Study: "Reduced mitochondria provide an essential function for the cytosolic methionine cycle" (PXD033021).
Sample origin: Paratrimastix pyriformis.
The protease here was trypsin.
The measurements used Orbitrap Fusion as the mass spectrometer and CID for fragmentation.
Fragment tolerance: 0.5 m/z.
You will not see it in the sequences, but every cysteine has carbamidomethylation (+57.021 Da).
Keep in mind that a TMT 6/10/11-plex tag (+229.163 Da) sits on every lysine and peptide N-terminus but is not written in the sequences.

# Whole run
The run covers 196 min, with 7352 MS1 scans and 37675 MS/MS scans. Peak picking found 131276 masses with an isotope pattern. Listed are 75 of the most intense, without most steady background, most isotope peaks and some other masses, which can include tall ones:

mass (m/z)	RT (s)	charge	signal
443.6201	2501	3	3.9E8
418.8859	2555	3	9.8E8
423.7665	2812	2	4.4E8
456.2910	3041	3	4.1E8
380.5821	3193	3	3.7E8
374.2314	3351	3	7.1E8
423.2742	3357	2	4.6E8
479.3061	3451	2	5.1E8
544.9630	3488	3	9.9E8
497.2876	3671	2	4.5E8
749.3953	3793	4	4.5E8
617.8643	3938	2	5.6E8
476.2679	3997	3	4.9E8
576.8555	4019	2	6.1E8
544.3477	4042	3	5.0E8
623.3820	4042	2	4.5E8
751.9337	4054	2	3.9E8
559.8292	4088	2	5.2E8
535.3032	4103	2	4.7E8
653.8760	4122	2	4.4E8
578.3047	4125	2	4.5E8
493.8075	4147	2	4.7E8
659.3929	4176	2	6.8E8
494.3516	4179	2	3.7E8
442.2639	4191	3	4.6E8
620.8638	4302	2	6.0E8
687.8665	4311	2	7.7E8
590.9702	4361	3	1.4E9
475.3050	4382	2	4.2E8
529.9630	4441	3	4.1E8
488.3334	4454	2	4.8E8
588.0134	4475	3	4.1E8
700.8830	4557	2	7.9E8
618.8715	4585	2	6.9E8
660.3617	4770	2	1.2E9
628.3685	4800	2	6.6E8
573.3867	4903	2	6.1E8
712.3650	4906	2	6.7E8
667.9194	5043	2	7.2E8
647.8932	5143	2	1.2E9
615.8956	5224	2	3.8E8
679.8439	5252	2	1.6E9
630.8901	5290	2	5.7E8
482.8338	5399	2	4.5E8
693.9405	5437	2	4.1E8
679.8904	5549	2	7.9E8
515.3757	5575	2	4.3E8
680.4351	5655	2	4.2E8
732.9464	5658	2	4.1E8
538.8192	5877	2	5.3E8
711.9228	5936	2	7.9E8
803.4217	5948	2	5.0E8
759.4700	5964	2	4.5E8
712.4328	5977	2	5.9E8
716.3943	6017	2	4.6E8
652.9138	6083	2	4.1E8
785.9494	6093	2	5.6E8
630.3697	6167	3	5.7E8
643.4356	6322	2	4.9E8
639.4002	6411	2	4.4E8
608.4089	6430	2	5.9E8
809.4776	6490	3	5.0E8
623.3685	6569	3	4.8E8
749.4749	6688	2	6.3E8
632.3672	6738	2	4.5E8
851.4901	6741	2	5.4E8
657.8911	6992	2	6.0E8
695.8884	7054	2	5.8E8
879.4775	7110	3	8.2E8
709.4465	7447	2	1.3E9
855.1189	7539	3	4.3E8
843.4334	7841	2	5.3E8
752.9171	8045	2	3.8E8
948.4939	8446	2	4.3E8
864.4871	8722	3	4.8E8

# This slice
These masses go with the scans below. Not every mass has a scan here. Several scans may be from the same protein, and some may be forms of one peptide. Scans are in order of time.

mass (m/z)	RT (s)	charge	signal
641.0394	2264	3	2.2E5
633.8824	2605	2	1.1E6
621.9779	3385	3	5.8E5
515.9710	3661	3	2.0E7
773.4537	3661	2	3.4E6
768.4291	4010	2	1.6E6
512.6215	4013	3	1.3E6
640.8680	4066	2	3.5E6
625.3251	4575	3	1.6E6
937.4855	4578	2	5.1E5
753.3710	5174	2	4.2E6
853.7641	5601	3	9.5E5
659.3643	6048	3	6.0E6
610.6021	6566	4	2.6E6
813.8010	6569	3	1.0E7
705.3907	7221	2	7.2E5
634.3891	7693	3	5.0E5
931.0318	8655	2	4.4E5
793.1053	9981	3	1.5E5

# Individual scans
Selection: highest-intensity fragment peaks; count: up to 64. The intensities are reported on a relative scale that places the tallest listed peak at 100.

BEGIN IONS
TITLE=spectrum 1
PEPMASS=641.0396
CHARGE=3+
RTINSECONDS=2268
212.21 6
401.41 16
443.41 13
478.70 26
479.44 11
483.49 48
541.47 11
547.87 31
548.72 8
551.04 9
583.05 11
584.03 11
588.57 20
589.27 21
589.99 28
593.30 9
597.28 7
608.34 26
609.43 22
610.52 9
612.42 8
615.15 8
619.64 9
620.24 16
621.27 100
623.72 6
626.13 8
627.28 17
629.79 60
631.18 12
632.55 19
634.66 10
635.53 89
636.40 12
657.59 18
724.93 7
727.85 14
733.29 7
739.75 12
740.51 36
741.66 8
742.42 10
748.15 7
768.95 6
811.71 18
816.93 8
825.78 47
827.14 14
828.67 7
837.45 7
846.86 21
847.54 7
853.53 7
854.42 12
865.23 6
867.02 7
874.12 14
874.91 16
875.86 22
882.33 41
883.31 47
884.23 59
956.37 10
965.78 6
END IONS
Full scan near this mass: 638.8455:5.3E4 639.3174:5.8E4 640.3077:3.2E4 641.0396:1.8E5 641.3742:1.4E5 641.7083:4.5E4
Assignment: GRPASEEKPAPAPR
Chance of being right: 0.99
Source protein: Alpha/beta-glucosidase agdc (PAPYR_7797, A0ABQ8UG69)
Identified fragments: [(443.41, "b2"), (478.70, "b7(2+)"), (483.49, "y7(2+)"), (547.87, "y8(2+)"), (593.30, "b4-H2O"), (608.34, "y6"), (612.42, "y9(2+)"), (657.59, "b8(2+)"), (825.78, "b12(2+)"), (865.23, "b13-H2O(2+)"), (874.12, "b13(2+)"), (956.37, "b7"), (965.78, "y7")]

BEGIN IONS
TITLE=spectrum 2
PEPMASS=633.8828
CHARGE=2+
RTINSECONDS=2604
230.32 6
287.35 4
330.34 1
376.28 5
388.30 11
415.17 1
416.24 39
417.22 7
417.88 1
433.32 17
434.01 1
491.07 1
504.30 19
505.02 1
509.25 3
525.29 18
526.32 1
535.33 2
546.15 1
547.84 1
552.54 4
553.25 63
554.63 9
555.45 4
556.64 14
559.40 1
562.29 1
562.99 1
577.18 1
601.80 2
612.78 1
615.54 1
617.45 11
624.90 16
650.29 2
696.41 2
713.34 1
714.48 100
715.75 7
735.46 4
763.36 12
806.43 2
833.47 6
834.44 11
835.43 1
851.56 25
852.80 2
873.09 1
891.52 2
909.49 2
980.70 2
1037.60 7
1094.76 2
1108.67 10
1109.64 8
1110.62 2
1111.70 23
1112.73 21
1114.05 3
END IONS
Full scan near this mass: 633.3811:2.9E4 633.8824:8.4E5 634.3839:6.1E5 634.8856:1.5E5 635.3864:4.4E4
Assignment: GEHPLAGK
Chance of being right: 0.99
Source protein: DNA topoisomerase 1 (PAPYR_13459, A0ABQ8U2E5)
Identified fragments: [(287.35, "b1"), (376.28, "y1"), (388.30, "a2"), (416.24, "b2"), (417.22, "b2+i"), (433.32, "y2"), (504.30, "y3"), (525.29, "a3"), (553.25, "b3"), (617.45, "y4"), (624.90, "parent-H2O(2+)"), (650.29, "b4"), (714.48, "y5"), (735.46, "a5"), (763.36, "b5"), (806.43, "a6"), (833.47, "y6-H2O"), (834.44, "b6"), (835.43, "b6+i"), (851.56, "y6"), (891.52, "b7"), (980.70, "y7")]

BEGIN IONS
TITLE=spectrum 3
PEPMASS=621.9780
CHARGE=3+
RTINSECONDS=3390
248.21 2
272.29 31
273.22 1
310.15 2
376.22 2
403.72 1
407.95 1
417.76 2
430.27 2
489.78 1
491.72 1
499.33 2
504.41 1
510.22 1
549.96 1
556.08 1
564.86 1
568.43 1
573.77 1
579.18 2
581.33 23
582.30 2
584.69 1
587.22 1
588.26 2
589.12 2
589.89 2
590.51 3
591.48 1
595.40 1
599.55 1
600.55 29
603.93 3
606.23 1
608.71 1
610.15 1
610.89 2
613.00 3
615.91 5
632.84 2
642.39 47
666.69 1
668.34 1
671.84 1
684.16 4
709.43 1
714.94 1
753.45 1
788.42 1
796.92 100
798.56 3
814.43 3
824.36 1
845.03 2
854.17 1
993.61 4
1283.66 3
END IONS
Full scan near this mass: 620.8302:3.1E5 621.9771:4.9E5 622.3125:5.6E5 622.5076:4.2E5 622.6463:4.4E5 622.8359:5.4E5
Assignment: AVAEPHYGNDPPDPR
Chance of being right: 0.90
Source protein: carnosine N-methyltransferase (PAPYR_9280, A0ABQ8UEG2)
Identified fragments: [(272.29, "y2"), (499.33, "b7(2+)"), (581.33, "y5"), (582.30, "y5+i"), (600.55, "b4"), (642.39, "b10(2+)"), (796.92, "b13(2+)"), (1283.66, "b10")]

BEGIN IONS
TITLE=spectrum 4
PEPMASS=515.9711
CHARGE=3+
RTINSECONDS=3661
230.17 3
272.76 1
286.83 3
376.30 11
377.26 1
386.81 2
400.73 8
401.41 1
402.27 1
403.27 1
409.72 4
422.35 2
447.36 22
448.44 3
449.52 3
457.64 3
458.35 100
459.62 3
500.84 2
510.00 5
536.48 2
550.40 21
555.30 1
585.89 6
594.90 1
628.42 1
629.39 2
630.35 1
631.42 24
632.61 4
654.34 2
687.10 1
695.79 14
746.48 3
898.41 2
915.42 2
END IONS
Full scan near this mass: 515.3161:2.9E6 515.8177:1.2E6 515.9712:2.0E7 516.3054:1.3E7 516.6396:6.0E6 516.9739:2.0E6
Assignment: RGEVEDLAAK
Chance of being right: 0.99
Source protein: Proteasome subunit alpha type (PAPYR_3593, A0ABQ8US79)
Identified fragments: [(286.83, "b3(2+)"), (376.30, "y1"), (377.26, "y1+i"), (400.73, "b5(2+)"), (447.36, "y2"), (448.44, "y2+i"), (458.35, "b6(2+)"), (510.00, "parent-H2O(3+)"), (550.40, "b8(2+)"), (585.89, "b9(2+)"), (631.42, "y4"), (632.61, "y4+i"), (746.48, "y5"), (898.41, "b6-NH3"), (915.42, "b6")]

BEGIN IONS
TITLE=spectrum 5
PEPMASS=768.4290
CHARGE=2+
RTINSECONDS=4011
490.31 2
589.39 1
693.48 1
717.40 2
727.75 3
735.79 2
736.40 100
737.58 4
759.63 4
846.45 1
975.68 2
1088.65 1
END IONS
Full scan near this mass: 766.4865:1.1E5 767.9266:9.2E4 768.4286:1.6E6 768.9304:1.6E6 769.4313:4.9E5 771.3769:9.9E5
Assignment: AM[+15.9949]IEEQVNK
Chance of being right: 0.90
Source protein: Alpha/beta-glucosidase agdc (PAPYR_7797, A0ABQ8UG69)
Identified fragments: [(490.31, "y2"), (589.39, "y3"), (759.63, "parent-H2O(2+)")]

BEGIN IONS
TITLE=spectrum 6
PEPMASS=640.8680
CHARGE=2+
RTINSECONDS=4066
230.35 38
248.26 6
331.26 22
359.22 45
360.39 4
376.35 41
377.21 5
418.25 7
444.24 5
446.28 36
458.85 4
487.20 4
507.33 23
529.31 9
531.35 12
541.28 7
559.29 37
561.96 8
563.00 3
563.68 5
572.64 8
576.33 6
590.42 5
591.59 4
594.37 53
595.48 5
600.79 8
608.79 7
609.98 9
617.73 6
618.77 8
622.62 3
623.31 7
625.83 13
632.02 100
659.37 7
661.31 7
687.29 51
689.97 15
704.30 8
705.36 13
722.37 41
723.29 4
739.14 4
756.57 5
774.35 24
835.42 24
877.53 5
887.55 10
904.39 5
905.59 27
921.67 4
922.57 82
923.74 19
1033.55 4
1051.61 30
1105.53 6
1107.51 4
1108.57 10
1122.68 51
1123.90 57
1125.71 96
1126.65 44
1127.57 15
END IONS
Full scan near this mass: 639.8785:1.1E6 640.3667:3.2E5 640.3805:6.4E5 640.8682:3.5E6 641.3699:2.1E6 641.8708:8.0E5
Assignment: ESLQSMK
Chance of being right: 0.99
Source protein: Alpha/beta-glucosidase agdc (PAPYR_7797, A0ABQ8UG69)
Identified fragments: [(331.26, "a1"), (359.22, "b1"), (360.39, "b1+i"), (376.35, "y1"), (377.21, "y1+i"), (446.28, "b2"), (507.33, "y2"), (531.35, "a3"), (541.28, "b3-H2O"), (559.29, "b3"), (576.33, "y3-H2O"), (594.37, "y3"), (595.48, "y3+i"), (632.02, "parent-H2O(2+)"), (659.37, "a4"), (687.29, "b4"), (705.36, "y4-NH3"), (722.37, "y4"), (723.29, "y4+i"), (774.35, "b5"), (835.42, "y5"), (877.53, "a6"), (887.55, "b6-H2O"), (905.59, "b6 or y6-NH3"), (922.57, "y6"), (923.74, "y6+i")]

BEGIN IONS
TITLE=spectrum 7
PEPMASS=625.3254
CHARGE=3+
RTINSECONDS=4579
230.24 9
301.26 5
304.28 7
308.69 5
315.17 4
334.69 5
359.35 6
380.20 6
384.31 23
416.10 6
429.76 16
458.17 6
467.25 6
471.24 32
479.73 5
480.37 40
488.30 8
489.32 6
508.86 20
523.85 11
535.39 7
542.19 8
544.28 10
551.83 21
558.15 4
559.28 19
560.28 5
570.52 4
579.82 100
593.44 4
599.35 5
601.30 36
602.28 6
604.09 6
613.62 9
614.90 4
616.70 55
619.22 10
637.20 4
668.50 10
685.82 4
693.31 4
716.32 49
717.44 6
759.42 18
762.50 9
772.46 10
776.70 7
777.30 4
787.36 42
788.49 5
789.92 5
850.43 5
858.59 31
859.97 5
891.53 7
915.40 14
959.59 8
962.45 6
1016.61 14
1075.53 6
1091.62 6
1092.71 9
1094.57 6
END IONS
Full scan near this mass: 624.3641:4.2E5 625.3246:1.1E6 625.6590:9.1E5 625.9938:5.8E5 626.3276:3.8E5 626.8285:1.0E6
Assignment: AVAAGCVTQADPSIER
Chance of being right: 0.99
Source protein: CDK5 regulatory subunit-associated protein (PAPYR_4026, A0ABQ8UL81)
Identified fragments: [(304.28, "y2"), (429.76, "b7(2+)"), (458.17, "y8(2+)"), (471.24, "b3"), (480.37, "b8(2+)"), (508.86, "y9(2+)"), (542.19, "b4"), (544.28, "b9(2+)"), (579.82, "b10(2+)"), (599.35, "b5"), (601.30, "y5"), (602.28, "y5+i"), (619.22, "parent-H2O(3+)"), (685.82, "b12(2+)"), (716.32, "y6"), (717.44, "y6+i"), (759.42, "b6"), (787.36, "y7"), (788.49, "y7+i"), (850.43, "b15(2+)"), (858.59, "b7"), (915.40, "y8"), (959.59, "b8"), (1016.61, "y9")]

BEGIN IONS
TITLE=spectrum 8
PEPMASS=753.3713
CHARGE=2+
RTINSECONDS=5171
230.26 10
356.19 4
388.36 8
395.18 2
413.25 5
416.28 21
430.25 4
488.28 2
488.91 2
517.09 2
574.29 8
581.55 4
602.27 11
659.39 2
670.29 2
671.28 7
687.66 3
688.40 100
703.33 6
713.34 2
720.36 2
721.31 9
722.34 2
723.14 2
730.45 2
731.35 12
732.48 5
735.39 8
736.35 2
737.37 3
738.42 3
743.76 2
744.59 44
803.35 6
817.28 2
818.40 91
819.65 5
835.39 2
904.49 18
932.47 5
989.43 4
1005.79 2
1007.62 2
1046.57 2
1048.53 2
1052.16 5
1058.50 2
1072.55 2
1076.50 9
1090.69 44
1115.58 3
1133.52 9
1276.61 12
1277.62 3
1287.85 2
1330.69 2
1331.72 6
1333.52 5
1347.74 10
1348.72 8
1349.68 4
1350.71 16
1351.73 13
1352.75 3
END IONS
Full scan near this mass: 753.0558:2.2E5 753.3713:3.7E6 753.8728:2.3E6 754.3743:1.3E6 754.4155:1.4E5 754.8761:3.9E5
Assignment: WWTDNGSGPTR
Chance of being right: 0.99
Source protein: DNA topoisomerase 1 (PAPYR_13459, A0ABQ8U2E5)
Identified fragments: [(356.19, "y3-NH3"), (388.36, "a1"), (413.25, "y4-NH3"), (416.28, "b1"), (430.25, "y4"), (602.27, "b2"), (670.29, "y7-H2O"), (671.28, "y7-NH3"), (688.40, "y7"), (703.33, "b3"), (744.59, "parent-H2O(2+)"), (803.35, "y8"), (818.40, "b4"), (904.49, "y9"), (932.47, "b5"), (989.43, "b6"), (1048.53, "a7"), (1058.50, "b7-H2O"), (1076.50, "b7"), (1090.69, "y10"), (1115.58, "b8-H2O"), (1133.52, "b8"), (1331.72, "b10")]

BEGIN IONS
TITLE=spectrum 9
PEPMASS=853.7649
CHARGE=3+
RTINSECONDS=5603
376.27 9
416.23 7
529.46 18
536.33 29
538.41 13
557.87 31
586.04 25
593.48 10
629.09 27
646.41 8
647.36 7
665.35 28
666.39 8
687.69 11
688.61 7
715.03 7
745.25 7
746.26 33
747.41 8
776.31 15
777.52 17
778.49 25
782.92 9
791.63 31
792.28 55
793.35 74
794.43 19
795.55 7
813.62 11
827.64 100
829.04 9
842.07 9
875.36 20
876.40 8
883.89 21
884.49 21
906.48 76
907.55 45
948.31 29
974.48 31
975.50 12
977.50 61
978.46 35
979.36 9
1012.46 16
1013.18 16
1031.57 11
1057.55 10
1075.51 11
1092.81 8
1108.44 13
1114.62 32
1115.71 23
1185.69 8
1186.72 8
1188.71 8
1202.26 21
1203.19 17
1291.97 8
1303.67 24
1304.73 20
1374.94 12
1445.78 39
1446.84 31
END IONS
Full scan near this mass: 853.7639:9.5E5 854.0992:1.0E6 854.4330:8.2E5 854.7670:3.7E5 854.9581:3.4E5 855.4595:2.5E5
Assignment: not identified

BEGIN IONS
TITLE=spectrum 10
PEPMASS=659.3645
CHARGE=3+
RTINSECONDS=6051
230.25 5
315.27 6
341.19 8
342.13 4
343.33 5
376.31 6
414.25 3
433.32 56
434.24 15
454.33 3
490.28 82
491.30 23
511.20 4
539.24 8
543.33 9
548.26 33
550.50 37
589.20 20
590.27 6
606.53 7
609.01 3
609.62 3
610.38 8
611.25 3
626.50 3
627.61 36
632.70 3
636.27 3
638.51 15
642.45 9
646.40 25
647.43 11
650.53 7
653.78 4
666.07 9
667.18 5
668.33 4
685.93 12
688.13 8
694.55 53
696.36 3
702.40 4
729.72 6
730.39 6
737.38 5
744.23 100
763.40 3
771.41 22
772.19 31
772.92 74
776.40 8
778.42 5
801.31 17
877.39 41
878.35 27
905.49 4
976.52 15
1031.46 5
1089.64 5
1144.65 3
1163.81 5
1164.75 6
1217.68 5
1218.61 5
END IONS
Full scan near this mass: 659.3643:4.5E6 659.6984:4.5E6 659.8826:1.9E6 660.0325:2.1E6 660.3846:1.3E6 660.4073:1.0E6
Assignment: no confident match

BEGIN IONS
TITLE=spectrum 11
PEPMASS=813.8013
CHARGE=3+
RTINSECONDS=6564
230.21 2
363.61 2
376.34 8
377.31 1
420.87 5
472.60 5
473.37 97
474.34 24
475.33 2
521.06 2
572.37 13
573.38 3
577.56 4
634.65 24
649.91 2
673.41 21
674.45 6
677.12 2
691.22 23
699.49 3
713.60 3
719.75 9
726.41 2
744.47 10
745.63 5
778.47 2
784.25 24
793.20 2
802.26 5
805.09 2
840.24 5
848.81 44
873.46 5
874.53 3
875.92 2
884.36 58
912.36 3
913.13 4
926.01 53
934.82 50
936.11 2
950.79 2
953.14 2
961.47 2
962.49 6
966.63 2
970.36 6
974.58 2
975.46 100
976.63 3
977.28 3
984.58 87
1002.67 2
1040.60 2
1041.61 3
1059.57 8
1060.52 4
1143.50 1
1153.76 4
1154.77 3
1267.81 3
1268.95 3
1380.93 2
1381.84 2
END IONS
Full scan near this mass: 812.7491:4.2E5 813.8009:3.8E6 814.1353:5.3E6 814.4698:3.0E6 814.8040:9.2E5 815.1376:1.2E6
Assignment: IRPEDVTINIGEEATVPK
Chance of being right: 0.99
Source protein: DNA topoisomerase 1 (PAPYR_13459, A0ABQ8U2E5)
Identified fragments: [(376.34, "y1"), (377.31, "y1+i"), (420.87, "b5(2+)"), (473.37, "y2"), (474.34, "y2+i"), (572.37, "y3"), (573.38, "y3+i"), (634.65, "b9(2+)"), (673.41, "y4"), (674.45, "y4+i"), (691.22, "b10(2+)"), (719.75, "b11(2+)"), (744.47, "y5"), (745.63, "y5+i"), (784.25, "b12(2+)"), (848.81, "b13(2+)"), (873.46, "y6"), (874.53, "y6+i"), (884.36, "b14(2+)"), (934.82, "b15(2+)"), (975.46, "b16-H2O(2+) or b16-NH3(2+)"), (1040.60, "b7"), (1041.61, "y8-H2O"), (1059.57, "y8"), (1060.52, "y8+i"), (1153.76, "b8"), (1154.77, "b8+i"), (1267.81, "b9"), (1380.93, "b10"), (1381.84, "b10+i")]

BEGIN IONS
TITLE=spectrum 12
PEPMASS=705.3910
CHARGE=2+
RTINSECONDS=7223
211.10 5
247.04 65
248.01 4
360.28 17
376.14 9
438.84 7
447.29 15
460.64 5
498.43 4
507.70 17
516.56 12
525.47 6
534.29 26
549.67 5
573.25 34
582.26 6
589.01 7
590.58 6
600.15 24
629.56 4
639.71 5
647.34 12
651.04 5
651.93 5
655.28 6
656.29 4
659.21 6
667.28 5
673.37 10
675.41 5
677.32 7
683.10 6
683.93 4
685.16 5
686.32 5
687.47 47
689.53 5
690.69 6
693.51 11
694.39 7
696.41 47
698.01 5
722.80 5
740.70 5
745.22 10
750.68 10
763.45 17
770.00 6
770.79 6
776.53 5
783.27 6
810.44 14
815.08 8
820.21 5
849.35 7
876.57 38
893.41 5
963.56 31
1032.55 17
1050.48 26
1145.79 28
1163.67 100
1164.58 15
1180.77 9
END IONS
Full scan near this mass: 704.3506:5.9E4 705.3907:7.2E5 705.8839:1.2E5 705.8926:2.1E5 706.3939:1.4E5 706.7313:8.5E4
Assignment: unidentified

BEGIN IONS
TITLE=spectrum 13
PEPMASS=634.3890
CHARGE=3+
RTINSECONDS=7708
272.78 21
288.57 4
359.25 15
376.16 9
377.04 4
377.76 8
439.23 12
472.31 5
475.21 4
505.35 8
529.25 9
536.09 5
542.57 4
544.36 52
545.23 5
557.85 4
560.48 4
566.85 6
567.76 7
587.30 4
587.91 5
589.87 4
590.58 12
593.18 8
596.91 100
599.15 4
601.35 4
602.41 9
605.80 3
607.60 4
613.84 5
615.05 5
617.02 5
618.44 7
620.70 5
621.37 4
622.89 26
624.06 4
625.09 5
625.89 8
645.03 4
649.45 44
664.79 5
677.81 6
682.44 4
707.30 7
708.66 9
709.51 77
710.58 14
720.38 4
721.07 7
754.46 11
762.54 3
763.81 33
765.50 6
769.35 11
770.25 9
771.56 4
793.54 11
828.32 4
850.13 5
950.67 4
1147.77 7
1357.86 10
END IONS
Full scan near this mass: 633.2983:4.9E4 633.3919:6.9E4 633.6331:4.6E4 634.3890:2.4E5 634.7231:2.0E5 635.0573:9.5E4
Assignment: LGPLVPPEDPLPAK
Chance of being right: 0.90
Source protein: Polycystin cation channel PKD1/PKD2 domain-containing protein (PAPYR_1411, A0ABQ8USV5)
Identified fragments: [(272.78, "y3(2+)"), (359.25, "y1-NH3"), (376.16, "y1"), (377.76, "y5(2+)"), (544.36, "y3"), (545.23, "y3+i"), (596.91, "y9(2+)"), (613.84, "b10-H2O(2+)"), (622.89, "b10(2+)"), (709.51, "b5"), (710.58, "b5+i"), (754.46, "y5"), (763.81, "b13(2+)"), (1147.77, "b9"), (1357.86, "b11")]

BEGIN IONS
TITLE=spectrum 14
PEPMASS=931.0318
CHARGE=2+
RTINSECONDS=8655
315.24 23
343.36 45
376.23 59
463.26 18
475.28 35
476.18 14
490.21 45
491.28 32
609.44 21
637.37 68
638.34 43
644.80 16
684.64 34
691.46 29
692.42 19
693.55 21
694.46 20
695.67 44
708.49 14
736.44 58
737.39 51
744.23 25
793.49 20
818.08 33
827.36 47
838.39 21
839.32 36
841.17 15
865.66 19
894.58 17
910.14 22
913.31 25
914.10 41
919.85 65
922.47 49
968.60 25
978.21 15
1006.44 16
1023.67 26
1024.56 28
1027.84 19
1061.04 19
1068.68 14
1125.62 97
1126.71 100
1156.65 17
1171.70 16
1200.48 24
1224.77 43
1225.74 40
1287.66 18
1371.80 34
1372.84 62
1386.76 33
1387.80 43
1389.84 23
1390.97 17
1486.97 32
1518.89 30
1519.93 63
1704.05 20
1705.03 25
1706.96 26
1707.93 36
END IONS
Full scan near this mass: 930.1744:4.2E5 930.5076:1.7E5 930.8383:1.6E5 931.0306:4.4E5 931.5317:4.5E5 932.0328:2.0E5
Assignment: LFFVGTEFSEVK
Chance of being right: 0.99
Source protein: Alpha/beta-glucosidase agdc (PAPYR_7797, A0ABQ8UG69)
Identified fragments: [(315.24, "a1"), (343.36, "b1"), (376.23, "y1"), (475.28, "y2"), (476.18, "y2+i"), (490.21, "b2"), (609.44, "a3"), (637.37, "b3"), (691.46, "y4"), (708.49, "a4"), (736.44, "b4"), (793.49, "b5"), (838.39, "y5"), (894.58, "b6"), (1023.67, "b7"), (1068.68, "y7"), (1125.62, "y8"), (1224.77, "y9"), (1225.74, "y9+i"), (1371.80, "y10"), (1386.76, "b10"), (1518.89, "y11")]

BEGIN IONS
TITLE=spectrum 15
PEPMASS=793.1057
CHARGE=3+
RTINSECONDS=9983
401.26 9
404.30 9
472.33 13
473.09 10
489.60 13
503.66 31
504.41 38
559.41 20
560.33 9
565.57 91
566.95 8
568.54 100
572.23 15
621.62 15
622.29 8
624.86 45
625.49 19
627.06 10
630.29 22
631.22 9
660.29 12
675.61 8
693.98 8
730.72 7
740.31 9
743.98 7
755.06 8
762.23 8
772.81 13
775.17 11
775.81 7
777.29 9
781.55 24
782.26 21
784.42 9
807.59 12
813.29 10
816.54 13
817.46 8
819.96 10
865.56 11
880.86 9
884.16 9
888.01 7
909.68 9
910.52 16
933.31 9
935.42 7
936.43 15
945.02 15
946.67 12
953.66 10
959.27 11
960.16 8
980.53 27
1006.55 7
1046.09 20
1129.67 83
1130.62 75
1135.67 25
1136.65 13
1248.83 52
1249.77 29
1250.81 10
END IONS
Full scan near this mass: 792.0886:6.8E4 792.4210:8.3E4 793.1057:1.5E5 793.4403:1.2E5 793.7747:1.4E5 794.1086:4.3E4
Assignment: VLSMFQAEIPSESVASALLR
Chance of being right: 0.99
Source protein: F-box domain-containing protein (PAPYR_9410, A0ABQ8UA37)
Identified fragments: [(401.26, "y3"), (472.33, "y4"), (559.41, "y5"), (560.33, "y5+i"), (565.57, "y11(2+)"), (568.54, "b8(2+)"), (624.86, "b9(2+)"), (781.55, "b12(2+)"), (807.59, "b5"), (816.54, "y8"), (817.46, "y8+i"), (865.56, "b14-H2O(2+)"), (953.66, "b16(2+)"), (1006.55, "b7"), (1129.67, "y11"), (1130.62, "y11+i"), (1135.67, "b8"), (1136.65, "b8+i"), (1248.83, "b9"), (1249.77, "b9+i")]

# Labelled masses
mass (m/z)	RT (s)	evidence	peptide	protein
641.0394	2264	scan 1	GRPASEEKPAPAPR	Alpha/beta-glucosidase agdc (A0ABQ8UG69)
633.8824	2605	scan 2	GEHPLAGK	DNA topoisomerase 1 (A0ABQ8U2E5)
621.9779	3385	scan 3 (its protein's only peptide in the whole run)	AVAEPHYGNDPPDPR	carnosine N-methyltransferase (A0ABQ8UEG2) (rests on one peptide)
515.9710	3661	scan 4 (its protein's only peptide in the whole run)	RGEVEDLAAK	Proteasome subunit alpha type (A0ABQ8US79) (rests on one peptide)
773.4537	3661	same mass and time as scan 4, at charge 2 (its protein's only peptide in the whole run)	RGEVEDLAAK	Proteasome subunit alpha type (A0ABQ8US79) (rests on one peptide)
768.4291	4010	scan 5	AM[+15.9949]IEEQVNK	Alpha/beta-glucosidase agdc (A0ABQ8UG69)
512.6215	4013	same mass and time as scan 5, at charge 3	AM[+15.9949]IEEQVNK	Alpha/beta-glucosidase agdc (A0ABQ8UG69)
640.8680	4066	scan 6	ESLQSMK	Alpha/beta-glucosidase agdc (A0ABQ8UG69)
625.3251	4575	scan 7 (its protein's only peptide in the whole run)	AVAAGCVTQADPSIER	CDK5 regulatory subunit-associated protein (A0ABQ8UL81) (rests on one peptide)
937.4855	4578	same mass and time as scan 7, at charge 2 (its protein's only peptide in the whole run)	AVAAGCVTQADPSIER	CDK5 regulatory subunit-associated protein (A0ABQ8UL81) (rests on one peptide)
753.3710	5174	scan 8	WWTDNGSGPTR	DNA topoisomerase 1 (A0ABQ8U2E5)
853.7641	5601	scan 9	unknown	-
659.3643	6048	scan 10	unknown	-
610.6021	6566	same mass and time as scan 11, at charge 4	IRPEDVTINIGEEATVPK	DNA topoisomerase 1 (A0ABQ8U2E5)
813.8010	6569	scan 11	IRPEDVTINIGEEATVPK	DNA topoisomerase 1 (A0ABQ8U2E5)
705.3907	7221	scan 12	unknown	-
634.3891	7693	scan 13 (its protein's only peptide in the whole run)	LGPLVPPEDPLPAK	Polycystin cation channel PKD1/PKD2 domain-containing protein (A0ABQ8USV5) (rests on one peptide)
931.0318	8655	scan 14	LFFVGTEFSEVK	Alpha/beta-glucosidase agdc (A0ABQ8UG69)
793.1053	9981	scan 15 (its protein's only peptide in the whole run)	VLSMFQAEIPSESVASALLR	F-box domain-containing protein (A0ABQ8UA37) (rests on one peptide)

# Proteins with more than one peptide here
- Scans 1, 5, 6 and 14: 4 peptides of Alpha/beta-glucosidase agdc (PAPYR_7797, A0ABQ8UG69). These scans cover residues 34-47, 78-89, 317-325 and 350-356 of its 619 residues.
- Scans 2, 8 and 11: 3 peptides of DNA topoisomerase 1 (PAPYR_13459, A0ABQ8U2E5). These scans cover residues 49-59, 211-218 and 223-240 of its 324 residues.